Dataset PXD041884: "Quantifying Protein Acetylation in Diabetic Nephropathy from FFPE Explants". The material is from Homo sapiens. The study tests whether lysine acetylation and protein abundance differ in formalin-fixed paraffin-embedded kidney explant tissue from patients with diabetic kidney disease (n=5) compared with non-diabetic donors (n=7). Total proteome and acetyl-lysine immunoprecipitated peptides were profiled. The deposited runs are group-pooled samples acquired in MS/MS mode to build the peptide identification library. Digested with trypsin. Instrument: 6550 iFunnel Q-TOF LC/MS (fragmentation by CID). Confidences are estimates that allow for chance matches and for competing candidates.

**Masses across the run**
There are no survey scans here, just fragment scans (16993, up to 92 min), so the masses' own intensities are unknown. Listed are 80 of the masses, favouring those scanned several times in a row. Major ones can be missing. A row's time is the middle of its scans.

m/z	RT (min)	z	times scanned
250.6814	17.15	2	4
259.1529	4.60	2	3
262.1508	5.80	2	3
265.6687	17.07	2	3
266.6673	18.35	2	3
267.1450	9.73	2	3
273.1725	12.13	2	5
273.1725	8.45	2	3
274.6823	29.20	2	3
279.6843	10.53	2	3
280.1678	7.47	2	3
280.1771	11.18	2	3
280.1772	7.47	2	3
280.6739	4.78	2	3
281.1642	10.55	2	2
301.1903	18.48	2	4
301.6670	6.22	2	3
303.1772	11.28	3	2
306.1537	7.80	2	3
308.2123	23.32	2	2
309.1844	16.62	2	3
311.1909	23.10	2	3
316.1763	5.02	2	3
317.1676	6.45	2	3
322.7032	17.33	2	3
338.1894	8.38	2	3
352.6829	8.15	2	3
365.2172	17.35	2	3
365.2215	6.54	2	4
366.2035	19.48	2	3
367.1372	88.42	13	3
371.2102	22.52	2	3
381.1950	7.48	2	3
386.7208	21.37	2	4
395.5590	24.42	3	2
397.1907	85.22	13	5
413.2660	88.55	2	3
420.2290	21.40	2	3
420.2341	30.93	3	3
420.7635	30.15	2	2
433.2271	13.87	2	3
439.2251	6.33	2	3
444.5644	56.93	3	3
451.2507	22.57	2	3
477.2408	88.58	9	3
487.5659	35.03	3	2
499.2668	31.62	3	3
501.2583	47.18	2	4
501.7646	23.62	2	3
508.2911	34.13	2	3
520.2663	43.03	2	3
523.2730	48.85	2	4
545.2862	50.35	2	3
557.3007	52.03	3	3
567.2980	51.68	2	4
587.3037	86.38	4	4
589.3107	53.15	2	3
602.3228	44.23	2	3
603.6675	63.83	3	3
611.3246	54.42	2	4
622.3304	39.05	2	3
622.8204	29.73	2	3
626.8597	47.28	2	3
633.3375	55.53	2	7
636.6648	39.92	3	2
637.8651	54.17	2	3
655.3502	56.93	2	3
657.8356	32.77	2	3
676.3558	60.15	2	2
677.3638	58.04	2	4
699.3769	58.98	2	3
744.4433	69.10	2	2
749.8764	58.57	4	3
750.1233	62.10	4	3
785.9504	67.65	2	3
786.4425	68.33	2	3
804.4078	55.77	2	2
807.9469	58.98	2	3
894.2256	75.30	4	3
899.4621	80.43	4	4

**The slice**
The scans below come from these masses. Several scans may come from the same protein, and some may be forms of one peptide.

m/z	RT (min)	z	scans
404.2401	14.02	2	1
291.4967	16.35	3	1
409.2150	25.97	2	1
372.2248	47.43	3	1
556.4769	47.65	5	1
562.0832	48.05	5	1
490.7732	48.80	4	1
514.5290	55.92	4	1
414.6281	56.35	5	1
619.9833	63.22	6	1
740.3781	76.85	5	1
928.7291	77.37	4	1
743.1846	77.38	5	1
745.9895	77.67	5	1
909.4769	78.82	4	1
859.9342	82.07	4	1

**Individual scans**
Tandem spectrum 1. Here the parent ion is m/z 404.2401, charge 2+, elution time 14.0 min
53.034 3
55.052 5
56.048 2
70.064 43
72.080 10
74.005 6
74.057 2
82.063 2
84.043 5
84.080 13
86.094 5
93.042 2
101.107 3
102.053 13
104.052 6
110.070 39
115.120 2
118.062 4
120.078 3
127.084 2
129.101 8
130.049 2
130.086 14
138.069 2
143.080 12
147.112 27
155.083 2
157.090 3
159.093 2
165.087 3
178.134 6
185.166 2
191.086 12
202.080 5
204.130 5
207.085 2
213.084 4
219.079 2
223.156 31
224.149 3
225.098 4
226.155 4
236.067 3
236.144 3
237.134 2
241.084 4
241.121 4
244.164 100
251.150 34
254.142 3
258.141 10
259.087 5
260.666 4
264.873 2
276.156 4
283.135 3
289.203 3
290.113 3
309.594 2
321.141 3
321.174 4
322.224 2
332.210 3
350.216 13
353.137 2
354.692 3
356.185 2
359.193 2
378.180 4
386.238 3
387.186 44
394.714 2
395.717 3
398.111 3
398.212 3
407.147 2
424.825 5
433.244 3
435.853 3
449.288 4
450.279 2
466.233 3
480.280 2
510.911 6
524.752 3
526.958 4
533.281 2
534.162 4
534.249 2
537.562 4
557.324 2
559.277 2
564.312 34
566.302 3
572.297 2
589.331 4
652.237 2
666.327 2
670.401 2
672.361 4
What it could be: {"HIVVDPK": "99%"}
Annotated peaks:
y1	147.112
y2	244.164
y3	359.193
y5	557.324
y6	670.401
b2	251.150
b3	350.216
b4	449.288
b5	564.312
y1-H2O	129.101
y1-NH3	130.086
y2-H2O	226.155
b3-H2O	332.210
a2	223.156
a3	322.224
immonium P	70.064
immonium V	72.080
immonium K-NH3	84.080
immonium L/I	86.094
immonium K	101.107
immonium H	110.070

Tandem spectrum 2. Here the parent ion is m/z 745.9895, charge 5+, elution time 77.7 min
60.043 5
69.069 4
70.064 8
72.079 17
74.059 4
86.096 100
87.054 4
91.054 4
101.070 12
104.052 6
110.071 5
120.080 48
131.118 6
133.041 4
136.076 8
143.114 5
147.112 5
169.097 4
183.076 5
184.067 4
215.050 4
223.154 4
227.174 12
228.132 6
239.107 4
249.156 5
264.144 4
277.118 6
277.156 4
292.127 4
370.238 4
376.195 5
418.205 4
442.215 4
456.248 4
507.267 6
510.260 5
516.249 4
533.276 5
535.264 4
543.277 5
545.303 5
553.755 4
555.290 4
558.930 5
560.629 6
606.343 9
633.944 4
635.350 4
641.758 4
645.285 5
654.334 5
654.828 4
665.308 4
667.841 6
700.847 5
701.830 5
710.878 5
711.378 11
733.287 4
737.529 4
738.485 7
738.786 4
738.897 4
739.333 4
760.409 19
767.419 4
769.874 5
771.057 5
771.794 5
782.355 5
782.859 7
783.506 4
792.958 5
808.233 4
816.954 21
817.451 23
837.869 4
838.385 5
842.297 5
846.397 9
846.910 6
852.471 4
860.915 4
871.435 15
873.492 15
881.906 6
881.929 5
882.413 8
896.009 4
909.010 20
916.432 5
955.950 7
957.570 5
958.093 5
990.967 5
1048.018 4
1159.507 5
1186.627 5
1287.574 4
What it could be: unknown

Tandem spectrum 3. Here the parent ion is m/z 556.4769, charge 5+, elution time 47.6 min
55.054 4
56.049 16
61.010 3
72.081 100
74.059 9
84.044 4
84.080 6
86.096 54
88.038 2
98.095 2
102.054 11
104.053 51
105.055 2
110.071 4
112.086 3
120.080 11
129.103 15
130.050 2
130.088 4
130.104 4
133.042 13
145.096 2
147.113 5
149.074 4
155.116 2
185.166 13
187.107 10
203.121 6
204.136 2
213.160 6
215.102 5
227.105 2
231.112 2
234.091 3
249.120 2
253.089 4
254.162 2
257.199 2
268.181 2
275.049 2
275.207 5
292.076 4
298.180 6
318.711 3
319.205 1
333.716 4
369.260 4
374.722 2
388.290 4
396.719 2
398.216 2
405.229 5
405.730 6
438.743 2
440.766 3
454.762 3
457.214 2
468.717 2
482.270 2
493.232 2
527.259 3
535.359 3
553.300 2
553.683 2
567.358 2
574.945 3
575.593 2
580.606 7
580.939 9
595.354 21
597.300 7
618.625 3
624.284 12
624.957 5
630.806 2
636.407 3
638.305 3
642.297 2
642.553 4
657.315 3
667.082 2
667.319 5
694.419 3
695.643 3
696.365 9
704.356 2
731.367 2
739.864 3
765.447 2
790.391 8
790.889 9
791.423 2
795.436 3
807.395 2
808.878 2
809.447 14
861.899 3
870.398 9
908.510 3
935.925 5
What it could be: {"LVRPEVDVMC[Carbamidomethyl]TAFHDNEETFLKK": "99%"}
Annotated peaks:
y1	147.113
y1++	74.059
y2	275.207
y3	388.290
y3+++	130.104
y4	535.359
y4++	268.181
y5	636.407
y5++	318.711
y6	765.447
y10++	630.806
y11++	704.356
y12++	739.864
y13++	790.391
y13+++	527.259
y14++	870.398
y14+++	580.606
y15++	935.925
y15+++	624.284
y16+++	657.315
y17+++	695.643
b2	213.160
b3	369.260
b5	595.354
b5++	298.180
b6	694.419
b7	809.447
b7++	405.229
b8	908.510
b8++	454.762
y1-H2O	129.103
y1-NH3	130.088
y6-NH3++	374.722
y7-H2O++	438.743
y12-NH3++	731.367
y14-NH3++	861.899
b7-NH3++	396.719
b11-NH3++	642.297
a2	185.166
a5	567.358
int VD-CO	187.107
int VD	215.102
int RP	254.162
int MC[Carbamidomethyl]	292.076
int TAFH	457.214
int VRPE	482.270
immonium V	72.081
immonium E-H2O	84.044
immonium K-NH3	84.080
immonium L/I	86.096
immonium D	88.038
immonium E	102.054
immonium M	104.053
immonium H	110.071
immonium R-NH3	112.086
immonium F	120.080
immonium C(cam)	133.042
immonium M isotope	105.055
y14+++ isotope	580.939
y13++ isotope	790.889

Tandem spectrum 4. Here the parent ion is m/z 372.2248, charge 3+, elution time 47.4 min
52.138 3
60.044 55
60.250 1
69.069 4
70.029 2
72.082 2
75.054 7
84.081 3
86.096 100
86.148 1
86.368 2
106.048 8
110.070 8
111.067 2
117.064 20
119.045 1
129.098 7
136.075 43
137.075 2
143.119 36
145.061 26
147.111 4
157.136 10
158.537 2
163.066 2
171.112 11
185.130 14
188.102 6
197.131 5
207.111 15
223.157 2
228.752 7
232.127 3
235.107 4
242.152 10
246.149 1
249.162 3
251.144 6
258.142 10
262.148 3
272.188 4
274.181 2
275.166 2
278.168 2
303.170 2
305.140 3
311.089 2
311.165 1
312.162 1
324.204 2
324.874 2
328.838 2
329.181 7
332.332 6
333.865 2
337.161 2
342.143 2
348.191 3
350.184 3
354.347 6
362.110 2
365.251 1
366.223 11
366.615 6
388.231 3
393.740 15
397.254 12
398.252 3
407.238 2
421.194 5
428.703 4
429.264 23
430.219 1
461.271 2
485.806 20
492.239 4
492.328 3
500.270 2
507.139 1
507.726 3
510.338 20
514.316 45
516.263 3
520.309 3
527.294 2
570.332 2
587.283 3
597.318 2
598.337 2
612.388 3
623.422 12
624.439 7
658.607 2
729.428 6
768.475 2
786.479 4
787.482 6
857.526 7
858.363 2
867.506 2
What it could be: {"SGIAYILHLK": "99%"}
Annotated peaks:
y1	147.111
y3	397.254
y4	510.338
y5	623.422
y6	786.479
y6++	393.740
y7	857.526
y7++	429.264
y8++	485.806
y8+++	324.204
y9++	514.316
b2	145.061
b3	258.142
b4	329.181
b5	492.239
y4-H2O	492.328
a1	60.044
a2	117.064
precursor-H2O+++	366.223
int GI-CO	143.119
int GI	171.112
int AY-CO	207.111
int AY	235.107
int IAY	348.191
int IAYI	461.271
int YILH	527.294
immonium K-NH3	84.081
immonium L/I	86.096
immonium H	110.070
immonium Y	136.075

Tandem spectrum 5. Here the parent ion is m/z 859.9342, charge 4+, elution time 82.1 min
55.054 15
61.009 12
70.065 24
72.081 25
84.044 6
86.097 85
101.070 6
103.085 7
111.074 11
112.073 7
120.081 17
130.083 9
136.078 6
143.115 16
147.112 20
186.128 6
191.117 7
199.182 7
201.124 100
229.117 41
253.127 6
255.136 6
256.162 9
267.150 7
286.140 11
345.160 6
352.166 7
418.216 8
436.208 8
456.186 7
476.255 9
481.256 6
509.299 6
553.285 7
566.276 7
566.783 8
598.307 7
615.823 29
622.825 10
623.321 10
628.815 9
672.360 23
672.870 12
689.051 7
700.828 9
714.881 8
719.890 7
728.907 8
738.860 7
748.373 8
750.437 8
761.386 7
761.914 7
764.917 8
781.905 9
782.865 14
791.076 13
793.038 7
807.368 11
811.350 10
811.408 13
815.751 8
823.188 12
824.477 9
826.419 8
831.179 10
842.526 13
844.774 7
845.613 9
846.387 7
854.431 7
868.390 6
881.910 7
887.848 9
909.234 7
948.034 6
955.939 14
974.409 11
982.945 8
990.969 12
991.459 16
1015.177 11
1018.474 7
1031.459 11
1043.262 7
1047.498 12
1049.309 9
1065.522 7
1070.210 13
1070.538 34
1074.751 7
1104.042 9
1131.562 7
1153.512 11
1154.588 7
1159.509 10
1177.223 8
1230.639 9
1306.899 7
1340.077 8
What it could be: {"DLGEENFK[Methyl]ALVLIAFAQYLQQC[Carbamidomethyl]PFEDHVK": "25%", "DLGE[Methyl]ENFKALVLIAFAQYLQQC[Carbamidomethyl]PFEDHVK": "5%", "DLGEE[Methyl]NFKALVLIAFAQYLQQC[Carbamidomethyl]PFEDHVK": "5%", "another sequence or form": "65%"}
Annotated peaks for the leading candidate:
y1	147.112
y7++	436.208
y8	1031.459
y9	1159.509
y11++	700.828
y13++	846.387
y14++	881.910
y16++	990.969
y17++	1047.498
y18++	1104.042
y27+++	1070.210
y28++++	831.179
b2	229.117
b3	286.140
b9	1018.474
b10	1131.562
b10++	566.276
b11	1230.639
b11++	615.823
b12++	672.360
b13++	728.907
y1-NH3	130.083
b13-H2O++	719.890
a2	201.124
immonium P	70.065
immonium V	72.081
immonium E-H2O	84.044
immonium L/I	86.097
immonium Q	101.070
immonium F	120.081
immonium Y	136.078
b10++ isotope	566.783
y27+++ isotope	1070.538

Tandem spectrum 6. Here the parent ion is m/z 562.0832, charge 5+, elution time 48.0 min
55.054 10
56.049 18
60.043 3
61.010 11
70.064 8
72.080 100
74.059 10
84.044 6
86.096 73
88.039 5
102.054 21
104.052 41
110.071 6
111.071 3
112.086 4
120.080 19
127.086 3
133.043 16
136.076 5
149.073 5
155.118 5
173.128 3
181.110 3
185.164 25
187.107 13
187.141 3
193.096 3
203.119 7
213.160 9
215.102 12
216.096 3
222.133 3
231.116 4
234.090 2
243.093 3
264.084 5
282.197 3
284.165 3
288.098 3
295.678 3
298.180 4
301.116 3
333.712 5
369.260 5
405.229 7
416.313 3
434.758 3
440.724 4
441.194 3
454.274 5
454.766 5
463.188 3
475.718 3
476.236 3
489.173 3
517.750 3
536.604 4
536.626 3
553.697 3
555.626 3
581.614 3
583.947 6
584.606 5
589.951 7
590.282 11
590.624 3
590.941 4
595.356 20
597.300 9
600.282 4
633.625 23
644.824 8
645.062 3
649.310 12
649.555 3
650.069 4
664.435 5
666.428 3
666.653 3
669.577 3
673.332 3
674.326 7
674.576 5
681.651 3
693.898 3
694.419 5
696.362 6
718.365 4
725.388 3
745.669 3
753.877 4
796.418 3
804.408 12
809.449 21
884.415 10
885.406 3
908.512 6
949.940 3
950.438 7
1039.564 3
What it could be: no peptide assigned

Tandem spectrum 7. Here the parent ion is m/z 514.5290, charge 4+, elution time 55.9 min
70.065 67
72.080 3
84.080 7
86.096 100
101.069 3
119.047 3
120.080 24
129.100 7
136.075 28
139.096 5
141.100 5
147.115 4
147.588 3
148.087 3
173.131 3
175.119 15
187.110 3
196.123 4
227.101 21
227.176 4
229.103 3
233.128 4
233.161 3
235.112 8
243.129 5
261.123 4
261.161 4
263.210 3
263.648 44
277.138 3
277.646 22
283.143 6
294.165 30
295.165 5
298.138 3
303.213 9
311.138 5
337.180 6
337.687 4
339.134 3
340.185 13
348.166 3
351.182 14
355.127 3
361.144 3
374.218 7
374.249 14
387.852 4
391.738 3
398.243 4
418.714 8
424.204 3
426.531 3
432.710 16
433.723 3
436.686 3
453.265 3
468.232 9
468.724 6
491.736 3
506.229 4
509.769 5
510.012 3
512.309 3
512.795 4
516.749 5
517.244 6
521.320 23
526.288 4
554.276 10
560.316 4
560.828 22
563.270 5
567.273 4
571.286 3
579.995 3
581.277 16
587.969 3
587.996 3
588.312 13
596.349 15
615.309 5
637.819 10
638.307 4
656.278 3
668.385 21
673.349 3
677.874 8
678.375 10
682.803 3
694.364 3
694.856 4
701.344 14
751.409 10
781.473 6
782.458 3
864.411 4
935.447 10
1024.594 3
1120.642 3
What it could be: {"RHPYFYAPELLFFAKR": "99%"}
Annotated peaks:
y1	175.119
y2	303.213
y3	374.249
y4	521.320
y4++	261.161
y5	668.385
y6	781.473
y8++	512.309
y9	1120.642
y9++	560.828
y9+++	374.218
y10++	596.349
y11++	677.874
y12++	751.409
b2	294.165
b2++	147.588
b4	554.276
b4++	277.646
b5	701.344
b5++	351.182
b6	864.411
b6++	432.710
b7	935.447
b7++	468.232
b8++	516.749
b9++	581.277
b9+++	387.852
b10++	637.819
b11++	694.364
b2-NH3	277.138
b3-H2O++	187.110
b6-NH3++	424.204
a4	526.288
int PE	227.101
int LL	227.176
int PY-CO	233.128
int PY	261.123
int YF-CO	283.143
int APE	298.138
int YF	311.138
int PEL	340.185
immonium P	70.065
immonium K-NH3	84.080
immonium L/I	86.096
immonium F	120.080
immonium Y	136.075
y11++ isotope	678.375

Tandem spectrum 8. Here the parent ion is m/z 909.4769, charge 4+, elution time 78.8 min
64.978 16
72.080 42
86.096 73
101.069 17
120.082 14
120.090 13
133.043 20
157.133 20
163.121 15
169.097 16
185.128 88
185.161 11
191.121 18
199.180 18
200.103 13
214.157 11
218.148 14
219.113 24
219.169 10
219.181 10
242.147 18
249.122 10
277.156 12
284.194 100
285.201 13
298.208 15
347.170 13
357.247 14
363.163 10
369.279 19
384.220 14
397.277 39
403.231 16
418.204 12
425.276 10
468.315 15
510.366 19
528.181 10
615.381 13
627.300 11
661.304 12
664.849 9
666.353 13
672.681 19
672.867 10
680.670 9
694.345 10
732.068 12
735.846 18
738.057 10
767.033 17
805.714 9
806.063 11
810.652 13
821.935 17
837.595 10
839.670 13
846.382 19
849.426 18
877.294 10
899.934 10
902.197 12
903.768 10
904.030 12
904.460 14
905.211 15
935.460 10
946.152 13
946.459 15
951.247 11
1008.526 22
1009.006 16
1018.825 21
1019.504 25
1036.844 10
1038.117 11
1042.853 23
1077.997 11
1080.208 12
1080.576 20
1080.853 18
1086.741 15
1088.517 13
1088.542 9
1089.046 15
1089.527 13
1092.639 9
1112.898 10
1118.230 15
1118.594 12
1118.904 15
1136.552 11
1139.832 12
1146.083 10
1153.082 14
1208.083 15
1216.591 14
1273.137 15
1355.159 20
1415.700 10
What it could be: no peptide assigned

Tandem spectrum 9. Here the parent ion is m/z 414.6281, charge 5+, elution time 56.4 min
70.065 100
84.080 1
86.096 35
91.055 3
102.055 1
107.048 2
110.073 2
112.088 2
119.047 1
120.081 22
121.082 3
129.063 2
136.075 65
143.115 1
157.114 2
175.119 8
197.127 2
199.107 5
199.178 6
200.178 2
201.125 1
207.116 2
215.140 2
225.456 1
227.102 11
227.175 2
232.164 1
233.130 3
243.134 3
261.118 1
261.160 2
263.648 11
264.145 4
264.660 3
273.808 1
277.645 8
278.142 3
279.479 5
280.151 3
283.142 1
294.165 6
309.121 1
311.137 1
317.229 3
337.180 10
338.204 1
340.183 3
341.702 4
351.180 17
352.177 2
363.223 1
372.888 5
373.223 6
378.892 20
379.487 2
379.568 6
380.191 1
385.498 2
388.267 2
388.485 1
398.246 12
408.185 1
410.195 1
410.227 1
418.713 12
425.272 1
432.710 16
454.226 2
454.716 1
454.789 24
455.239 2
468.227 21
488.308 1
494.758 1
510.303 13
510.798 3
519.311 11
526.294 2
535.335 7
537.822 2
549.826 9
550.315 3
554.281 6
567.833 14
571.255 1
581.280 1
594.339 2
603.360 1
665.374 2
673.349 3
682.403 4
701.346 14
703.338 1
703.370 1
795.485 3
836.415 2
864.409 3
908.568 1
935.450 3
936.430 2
Compared with scan 7, this peptide measures about 14.02 Da heavier. The peaks in common include that scan's b5, b5++, b6, b6++, b7, b7++, b9++ and y1. Shifted by that mass: that scan's y2 to 317.229, y3 to 388.267, y4 to 535.335, y5 to 682.403, y6 to 795.485.
What it could be: {"RHPYFYAPELLFFAK[Methyl]R": "90%"}
Annotated peaks:
y1	175.119
y2	317.229
y3	388.267
y4	535.335
y5	682.403
y5++	341.702
y6	795.485
y6++	398.246
y7	908.568
y7++	454.789
y8++	519.311
y9++	567.833
y9+++	378.892
y10++	603.360
b2	294.165
b4	554.281
b4++	277.645
b5	701.346
b5++	351.180
b6	864.409
b6++	432.710
b7	935.450
b7++	468.227
b9++	581.280
y5-NH3	665.374
y8-H2O++	510.303
y8-NH3++	510.798
y10-H2O++	594.339
a3	363.223
a6	836.415
int PE-CO	199.107
int LL-CO	199.178
int EL-CO	215.140
int PE	227.102
int LL	227.175
int EL	243.134
int LF	261.160
int YF-CO	283.142
int YF	311.137
int PYFY	571.255
immonium P	70.065
immonium L/I	86.096
immonium E	102.055
immonium H	110.073
immonium R-NH3	112.088
immonium F	120.081
immonium Y	136.075
immonium F isotope	121.082

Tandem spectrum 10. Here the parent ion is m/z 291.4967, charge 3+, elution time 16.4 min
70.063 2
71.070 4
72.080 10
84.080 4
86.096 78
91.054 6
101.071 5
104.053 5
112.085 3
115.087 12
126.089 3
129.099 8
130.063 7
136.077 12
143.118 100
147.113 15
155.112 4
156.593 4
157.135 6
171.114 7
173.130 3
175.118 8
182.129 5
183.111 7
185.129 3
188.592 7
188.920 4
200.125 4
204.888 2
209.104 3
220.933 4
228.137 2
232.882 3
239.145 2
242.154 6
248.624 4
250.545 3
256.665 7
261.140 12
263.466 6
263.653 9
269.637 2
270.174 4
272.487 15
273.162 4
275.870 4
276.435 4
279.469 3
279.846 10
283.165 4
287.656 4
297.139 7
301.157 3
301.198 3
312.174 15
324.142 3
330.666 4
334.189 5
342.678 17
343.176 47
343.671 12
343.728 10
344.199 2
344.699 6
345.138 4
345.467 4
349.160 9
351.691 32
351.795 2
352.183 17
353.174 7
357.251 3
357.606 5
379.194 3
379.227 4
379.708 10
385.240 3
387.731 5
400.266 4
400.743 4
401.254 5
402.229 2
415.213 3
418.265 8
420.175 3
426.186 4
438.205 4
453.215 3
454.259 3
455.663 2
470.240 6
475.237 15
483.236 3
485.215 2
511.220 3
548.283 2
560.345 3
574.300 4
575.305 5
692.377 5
What it could be: {"GLQVYHR": "85%", "another sequence or form": "15%"}
Annotated peaks:
y1	175.118
y2	312.174
y2++	156.593
y3	475.237
y4	574.300
y4++	287.656
y5++	351.691
y6+++	272.487
b2	171.114
y5-NH3++	343.176
a2	143.118
immonium V	72.080
immonium L/I	86.096
immonium Q	101.071
immonium R-NH3	112.085
immonium Y	136.077

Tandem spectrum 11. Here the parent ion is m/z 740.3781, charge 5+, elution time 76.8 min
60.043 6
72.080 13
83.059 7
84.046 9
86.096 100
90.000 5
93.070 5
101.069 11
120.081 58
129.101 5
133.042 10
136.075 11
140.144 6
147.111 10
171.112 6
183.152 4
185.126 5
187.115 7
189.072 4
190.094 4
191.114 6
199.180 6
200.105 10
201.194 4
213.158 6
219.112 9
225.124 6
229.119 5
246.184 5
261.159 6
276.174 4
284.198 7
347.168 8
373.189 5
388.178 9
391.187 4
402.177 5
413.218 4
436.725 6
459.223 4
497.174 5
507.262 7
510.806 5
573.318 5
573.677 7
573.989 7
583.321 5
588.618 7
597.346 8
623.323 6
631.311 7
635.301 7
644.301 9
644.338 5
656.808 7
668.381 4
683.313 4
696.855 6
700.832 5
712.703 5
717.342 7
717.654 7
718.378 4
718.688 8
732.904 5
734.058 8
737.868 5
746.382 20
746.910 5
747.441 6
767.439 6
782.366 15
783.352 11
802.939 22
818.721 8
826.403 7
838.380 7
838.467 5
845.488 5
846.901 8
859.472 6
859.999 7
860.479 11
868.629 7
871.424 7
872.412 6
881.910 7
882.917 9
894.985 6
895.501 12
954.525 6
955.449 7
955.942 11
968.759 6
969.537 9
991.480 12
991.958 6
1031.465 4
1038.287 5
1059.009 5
What it could be: {"FKDLGEENFKALVLIAFAQYLQQC[Carbamidomethyl]PFEDHVK": "90%"}
Annotated peaks:
y1	147.111
y2	246.184
y7	871.424
y8	1031.465
y10++	644.301
y11++	700.832
y12++	782.366
y14++	881.910
y15++	955.449
b2	276.174
b12++	696.855
b13++	746.382
b14++	802.939
b15++	859.472
b15+++	573.318
b16++	894.985
y1-H2O	129.101
b3-H2O	373.189
b11-H2O++	631.311
int ALV	284.198
int FAQ	347.168
immonium V	72.080
immonium L/I	86.096
immonium Q	101.069
immonium F	120.081
immonium C(cam)	133.042
immonium Y	136.075

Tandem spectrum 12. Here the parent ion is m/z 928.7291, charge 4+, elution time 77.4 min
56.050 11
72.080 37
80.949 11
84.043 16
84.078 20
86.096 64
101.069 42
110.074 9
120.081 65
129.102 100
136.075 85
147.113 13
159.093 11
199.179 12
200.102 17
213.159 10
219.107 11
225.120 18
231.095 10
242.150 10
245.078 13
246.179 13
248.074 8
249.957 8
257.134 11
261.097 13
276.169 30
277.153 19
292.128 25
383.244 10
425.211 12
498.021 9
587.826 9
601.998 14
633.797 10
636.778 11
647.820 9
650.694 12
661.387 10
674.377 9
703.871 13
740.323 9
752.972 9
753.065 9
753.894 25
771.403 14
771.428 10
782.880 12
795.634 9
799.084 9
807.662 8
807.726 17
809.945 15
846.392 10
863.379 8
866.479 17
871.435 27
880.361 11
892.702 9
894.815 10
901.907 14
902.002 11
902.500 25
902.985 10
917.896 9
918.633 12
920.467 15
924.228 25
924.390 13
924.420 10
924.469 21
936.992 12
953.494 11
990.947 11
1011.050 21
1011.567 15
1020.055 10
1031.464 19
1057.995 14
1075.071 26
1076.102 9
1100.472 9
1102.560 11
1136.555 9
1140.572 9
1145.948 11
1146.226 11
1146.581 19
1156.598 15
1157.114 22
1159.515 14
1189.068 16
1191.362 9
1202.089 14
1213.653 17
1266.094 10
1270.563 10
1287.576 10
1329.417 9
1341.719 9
Against scan 11, the neutral mass is about 14.03 Da heavier. Shared peaks include that scan's b2, y1, y2, y7 and y8. Moved by the same mass, divided by the ion's charge: scan 11's b12++ to 703.871, b14++ to 809.945, b15++ to 866.479, b16++ to 902.002.
What it could be: {"FKDLGEENFK[Methyl]ALVLIAFAQYLQQC[Carbamidomethyl]PFEDHVK": "50%", "FKDLGEE[Methyl]NFKALVLIAFAQYLQQC[Carbamidomethyl]PFEDHVK": "10%", "FKD[Methyl]LGEENFKALVLIAFAQYLQQC[Carbamidomethyl]PFEDHVK": "10%", "FKDLGE[Methyl]ENFKALVLIAFAQYLQQC[Carbamidomethyl]PFEDHVK": "10%", "another sequence or form": "20%"}
Annotated peaks for the leading candidate:
y1	147.113
y2	246.179
y3	383.244
y7	871.435
y8	1031.464
y9	1159.515
y10	1287.576
y13++	846.392
y29+++	1146.226
b2	276.169
b12++	703.871
b14++	809.945
b15++	866.479
b16++	902.002
b17+++	650.694
b18++	1011.050
b18+++	674.377
b19++	1075.071
b20++	1156.598
b20+++	771.403
y1-H2O	129.102
y10-NH3	1270.563
precursor-H2O++++	924.228
precursor-NH3++++	924.469
immonium V	72.080
immonium E-H2O	84.043
immonium L/I	86.096
immonium Q	101.069
immonium H	110.074
immonium F	120.081
immonium Y	136.075

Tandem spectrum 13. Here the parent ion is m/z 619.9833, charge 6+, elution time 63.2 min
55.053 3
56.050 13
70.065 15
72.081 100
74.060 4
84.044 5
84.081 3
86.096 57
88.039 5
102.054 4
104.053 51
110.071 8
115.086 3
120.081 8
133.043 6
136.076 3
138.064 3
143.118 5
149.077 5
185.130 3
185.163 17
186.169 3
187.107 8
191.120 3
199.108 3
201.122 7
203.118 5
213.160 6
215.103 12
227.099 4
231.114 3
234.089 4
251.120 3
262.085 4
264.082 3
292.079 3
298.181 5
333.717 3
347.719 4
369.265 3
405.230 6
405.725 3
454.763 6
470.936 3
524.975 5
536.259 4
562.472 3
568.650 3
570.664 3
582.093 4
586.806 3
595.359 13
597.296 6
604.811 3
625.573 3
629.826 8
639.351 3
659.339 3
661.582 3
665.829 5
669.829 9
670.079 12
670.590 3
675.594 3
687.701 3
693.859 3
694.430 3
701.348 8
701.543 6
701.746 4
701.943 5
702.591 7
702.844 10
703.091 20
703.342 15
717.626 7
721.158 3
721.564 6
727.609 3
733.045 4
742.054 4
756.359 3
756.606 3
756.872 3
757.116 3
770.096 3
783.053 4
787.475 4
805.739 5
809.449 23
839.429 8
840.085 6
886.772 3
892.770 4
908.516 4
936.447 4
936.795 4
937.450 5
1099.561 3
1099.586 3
What it could be: unknown

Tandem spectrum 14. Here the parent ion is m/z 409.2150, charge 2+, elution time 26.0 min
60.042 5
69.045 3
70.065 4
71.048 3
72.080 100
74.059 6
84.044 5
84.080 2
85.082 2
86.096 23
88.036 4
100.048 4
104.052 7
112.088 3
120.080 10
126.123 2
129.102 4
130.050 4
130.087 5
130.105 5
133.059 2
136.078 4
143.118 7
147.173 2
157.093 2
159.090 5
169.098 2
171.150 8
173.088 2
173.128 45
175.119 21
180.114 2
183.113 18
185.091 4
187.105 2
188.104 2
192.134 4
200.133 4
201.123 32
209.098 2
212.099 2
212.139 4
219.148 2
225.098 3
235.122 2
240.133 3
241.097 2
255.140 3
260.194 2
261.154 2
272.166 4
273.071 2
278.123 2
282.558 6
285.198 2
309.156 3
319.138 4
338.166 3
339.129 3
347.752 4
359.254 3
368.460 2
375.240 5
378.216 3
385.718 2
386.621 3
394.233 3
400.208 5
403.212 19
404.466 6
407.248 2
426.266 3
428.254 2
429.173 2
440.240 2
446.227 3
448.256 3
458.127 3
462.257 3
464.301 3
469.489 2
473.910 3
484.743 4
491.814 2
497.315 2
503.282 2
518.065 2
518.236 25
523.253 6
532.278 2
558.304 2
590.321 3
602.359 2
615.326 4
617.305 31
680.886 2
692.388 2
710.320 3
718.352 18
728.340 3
What it could be: {"VTVDMPR": "95%"}
Annotated peaks:
y1	175.119
y3	403.212
y4	518.236
y5	617.305
y5++	309.156
y6	718.352
b2	201.123
y2-NH3	255.140
b2-H2O	183.113
a2	173.128
precursor-H2O++	400.208
immonium P	70.065
immonium V	72.080
immonium T	74.059
immonium M	104.052
immonium R-NH3	112.088

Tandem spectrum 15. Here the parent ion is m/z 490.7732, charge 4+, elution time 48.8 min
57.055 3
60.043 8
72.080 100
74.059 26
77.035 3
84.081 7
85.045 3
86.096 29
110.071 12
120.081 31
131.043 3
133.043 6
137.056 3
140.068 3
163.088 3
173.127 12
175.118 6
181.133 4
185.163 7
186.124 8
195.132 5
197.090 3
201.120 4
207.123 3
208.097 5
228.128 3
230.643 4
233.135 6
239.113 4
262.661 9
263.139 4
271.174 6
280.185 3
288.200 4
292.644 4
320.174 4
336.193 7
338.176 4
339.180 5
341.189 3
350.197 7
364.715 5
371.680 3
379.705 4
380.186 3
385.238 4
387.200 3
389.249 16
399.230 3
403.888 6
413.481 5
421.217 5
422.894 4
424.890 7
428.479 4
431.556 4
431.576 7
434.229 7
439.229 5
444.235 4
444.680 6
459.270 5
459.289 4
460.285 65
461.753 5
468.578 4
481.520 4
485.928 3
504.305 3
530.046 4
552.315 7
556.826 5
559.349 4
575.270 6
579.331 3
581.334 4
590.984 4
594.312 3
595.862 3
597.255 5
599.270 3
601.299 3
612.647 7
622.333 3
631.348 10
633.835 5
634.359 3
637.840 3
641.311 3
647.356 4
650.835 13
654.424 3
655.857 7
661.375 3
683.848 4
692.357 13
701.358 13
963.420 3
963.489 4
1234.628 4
What it could be: no confident match

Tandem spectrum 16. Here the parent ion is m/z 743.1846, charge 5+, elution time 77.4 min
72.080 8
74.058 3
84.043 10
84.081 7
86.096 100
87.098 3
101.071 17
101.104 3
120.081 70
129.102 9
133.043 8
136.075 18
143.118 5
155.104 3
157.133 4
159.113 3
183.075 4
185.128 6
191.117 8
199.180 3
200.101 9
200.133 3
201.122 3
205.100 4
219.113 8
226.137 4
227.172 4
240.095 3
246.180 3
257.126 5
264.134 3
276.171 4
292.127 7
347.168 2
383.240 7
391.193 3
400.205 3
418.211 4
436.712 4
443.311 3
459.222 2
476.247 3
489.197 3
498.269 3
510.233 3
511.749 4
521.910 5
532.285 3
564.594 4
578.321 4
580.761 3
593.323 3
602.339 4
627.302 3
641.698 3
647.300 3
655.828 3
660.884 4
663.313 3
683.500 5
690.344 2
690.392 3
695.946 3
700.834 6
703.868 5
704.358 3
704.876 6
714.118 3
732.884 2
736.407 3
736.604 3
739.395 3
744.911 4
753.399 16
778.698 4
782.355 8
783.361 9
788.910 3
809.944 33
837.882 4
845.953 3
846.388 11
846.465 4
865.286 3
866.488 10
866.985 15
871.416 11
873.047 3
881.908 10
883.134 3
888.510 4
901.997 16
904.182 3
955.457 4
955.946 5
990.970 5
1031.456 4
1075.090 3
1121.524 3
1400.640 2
Against scan 11, the neutral mass is about 14.03 Da heavier. Recurring here: that scan's b2, y2, y7, y8, y11++, y12++, y14++ and y15++. Shifted by that mass, divided by the ion's charge: scan 11's b12++ to 703.868, b13++ to 753.399, b14++ to 809.944, b15++ to 866.488, b16++ to 901.997.
What it could be: {"FKDLGEENFK[Methyl]ALVLIAFAQYLQQC[Carbamidomethyl]PFEDHVK": "60%", "FKDLGE[Methyl]ENFKALVLIAFAQYLQQC[Carbamidomethyl]PFEDHVK": "15%", "FKDLGEE[Methyl]NFKALVLIAFAQYLQQC[Carbamidomethyl]PFEDHVK": "10%", "another sequence or form": "15%"}
Annotated peaks for the leading candidate:
y2	246.180
y3	383.240
y4	498.269
y5	627.302
y7	871.416
y8	1031.456
y11	1400.640
y11++	700.834
y12++	782.355
y12+++	521.910
y13++	846.388
y13+++	564.594
y14++	881.908
y15++	955.457
y16++	990.970
b2	276.171
b3	391.193
b6	690.344
b12++	703.868
b13++	753.399
b14++	809.944
b15++	866.488
b16++	901.997
b19++	1075.090
y1-H2O	129.102
y13-NH3++	837.882
int AL-CO	157.133
int AL	185.128
int AF-CO	191.117
int AQ	200.101
int AF	219.113
int QY-CO	264.134
int QY	292.127
int FAQ	347.168
int AQYL	476.247
int PFED	489.197
int FAQY	510.233
immonium V	72.080
immonium E-H2O	84.043
immonium K-NH3	84.081
immonium L/I	86.096
immonium Q	101.071
immonium F	120.081
immonium C(cam)	133.043
immonium Y	136.075
immonium L/I isotope	87.098
b15++ isotope	866.985

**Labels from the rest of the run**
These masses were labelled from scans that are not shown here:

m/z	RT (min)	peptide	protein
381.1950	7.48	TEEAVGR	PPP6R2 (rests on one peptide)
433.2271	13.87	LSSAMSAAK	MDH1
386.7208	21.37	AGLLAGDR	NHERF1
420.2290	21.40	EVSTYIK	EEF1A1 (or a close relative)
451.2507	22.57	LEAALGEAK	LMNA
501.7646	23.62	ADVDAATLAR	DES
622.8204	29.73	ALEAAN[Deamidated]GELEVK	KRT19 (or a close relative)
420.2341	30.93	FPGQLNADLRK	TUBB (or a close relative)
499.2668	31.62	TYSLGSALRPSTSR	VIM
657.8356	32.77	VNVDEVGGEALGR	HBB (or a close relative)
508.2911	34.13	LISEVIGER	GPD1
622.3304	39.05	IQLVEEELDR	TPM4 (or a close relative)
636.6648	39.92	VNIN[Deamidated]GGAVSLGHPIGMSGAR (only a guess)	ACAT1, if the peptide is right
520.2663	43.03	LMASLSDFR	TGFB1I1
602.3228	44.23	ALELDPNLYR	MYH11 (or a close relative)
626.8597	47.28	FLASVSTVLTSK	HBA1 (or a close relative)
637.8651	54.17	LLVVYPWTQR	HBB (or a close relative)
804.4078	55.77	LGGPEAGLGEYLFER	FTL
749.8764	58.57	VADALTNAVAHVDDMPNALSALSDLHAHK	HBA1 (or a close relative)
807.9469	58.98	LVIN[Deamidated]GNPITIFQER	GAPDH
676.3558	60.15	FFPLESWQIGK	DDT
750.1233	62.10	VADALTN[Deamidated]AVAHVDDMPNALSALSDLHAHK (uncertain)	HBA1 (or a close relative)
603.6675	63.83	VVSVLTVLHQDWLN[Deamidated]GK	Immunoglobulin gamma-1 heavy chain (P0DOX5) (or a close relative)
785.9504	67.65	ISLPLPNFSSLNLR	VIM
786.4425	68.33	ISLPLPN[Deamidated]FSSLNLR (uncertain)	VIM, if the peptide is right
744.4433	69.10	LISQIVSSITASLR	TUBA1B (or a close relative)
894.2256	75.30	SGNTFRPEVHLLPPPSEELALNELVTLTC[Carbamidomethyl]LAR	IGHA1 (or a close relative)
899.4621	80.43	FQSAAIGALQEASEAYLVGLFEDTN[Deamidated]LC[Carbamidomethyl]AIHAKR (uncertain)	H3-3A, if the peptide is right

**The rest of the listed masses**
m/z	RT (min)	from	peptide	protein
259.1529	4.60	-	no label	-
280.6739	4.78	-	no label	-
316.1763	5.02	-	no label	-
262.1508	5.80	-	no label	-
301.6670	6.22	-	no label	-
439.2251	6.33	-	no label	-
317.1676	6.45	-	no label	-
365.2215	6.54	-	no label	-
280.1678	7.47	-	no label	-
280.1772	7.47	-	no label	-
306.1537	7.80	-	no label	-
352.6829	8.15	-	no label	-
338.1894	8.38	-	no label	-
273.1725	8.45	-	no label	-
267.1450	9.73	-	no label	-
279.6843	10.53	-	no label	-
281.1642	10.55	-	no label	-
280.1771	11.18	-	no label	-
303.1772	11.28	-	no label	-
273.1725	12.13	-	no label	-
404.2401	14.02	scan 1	HIVVDPK	LRP2
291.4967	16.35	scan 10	GLQVYHR	LRP2
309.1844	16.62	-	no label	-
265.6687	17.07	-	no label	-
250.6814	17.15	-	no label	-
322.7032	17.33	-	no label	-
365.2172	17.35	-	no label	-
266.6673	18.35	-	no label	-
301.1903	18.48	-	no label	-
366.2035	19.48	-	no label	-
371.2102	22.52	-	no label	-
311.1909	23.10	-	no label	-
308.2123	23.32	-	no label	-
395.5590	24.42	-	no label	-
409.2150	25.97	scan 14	VTVDMPR	LRP2
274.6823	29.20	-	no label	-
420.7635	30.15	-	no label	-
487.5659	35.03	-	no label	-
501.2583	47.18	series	probably an ethoxylated polymer, one of a series with steps of C2H4O	-
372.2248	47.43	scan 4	SGIAYILHLK	LRP2
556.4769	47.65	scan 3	LVRPEVDVMC[Carbamidomethyl]TAFHDNEETFLKK	ALB
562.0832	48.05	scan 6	no label	-
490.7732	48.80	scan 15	no label	-
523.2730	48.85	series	probably an ethoxylated polymer, one of a series with steps of C2H4O	-
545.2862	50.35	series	probably an ethoxylated polymer, one of a series with steps of C2H4O	-
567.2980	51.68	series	probably an ethoxylated polymer, one of a series with steps of C2H4O	-
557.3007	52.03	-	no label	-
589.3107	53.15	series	probably an ethoxylated polymer, one of a series with steps of C2H4O	-
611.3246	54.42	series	probably an ethoxylated polymer, one of a series with steps of C2H4O	-
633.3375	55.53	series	probably an ethoxylated polymer, one of a series with steps of C2H4O	-
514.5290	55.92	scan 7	RHPYFYAPELLFFAKR	ALB
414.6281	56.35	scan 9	RHPYFYAPELLFFAK[Methyl]R	ALB
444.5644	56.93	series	probably an ethoxylated polymer, one of a series with steps of C2H4O	-
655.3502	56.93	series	probably an ethoxylated polymer, one of a series with steps of C2H4O	-
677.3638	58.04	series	probably an ethoxylated polymer, one of a series with steps of C2H4O	-
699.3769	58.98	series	probably an ethoxylated polymer, one of a series with steps of C2H4O	-
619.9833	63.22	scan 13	no label	-
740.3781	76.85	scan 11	FKDLGEENFKALVLIAFAQYLQQC[Carbamidomethyl]PFEDHVK	ALB
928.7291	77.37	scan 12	FKDLGEENFK[Methyl]ALVLIAFAQYLQQC[Carbamidomethyl]PFEDHVK (site uncertain)	ALB
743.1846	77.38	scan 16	FKDLGEENFK[Methyl]ALVLIAFAQYLQQC[Carbamidomethyl]PFEDHVK (site uncertain)	ALB
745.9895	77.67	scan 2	no label	-
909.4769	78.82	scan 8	no label	-
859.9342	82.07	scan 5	DLGEENFK[Methyl]ALVLIAFAQYLQQC[Carbamidomethyl]PFEDHVK (only a guess)	ALB, if the peptide is right
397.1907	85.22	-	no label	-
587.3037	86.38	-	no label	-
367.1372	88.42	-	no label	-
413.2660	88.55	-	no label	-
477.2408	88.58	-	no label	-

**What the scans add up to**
- Scans 1, 4, 10 and 14: 4 peptides of Low-density lipoprotein receptor-related protein 2 (LRP2, P98164). These scans cover residues 952-961, 2006-2012 and 2187-2200 of its 4655 residues.
- Scans 3, 7, 9, 11, 12 and 16: 3 peptides of Albumin (ALB, P02768). These scans cover residues 35-65, 139-161 and 169-184 of its 609 residues. Scan 5 may belong here too.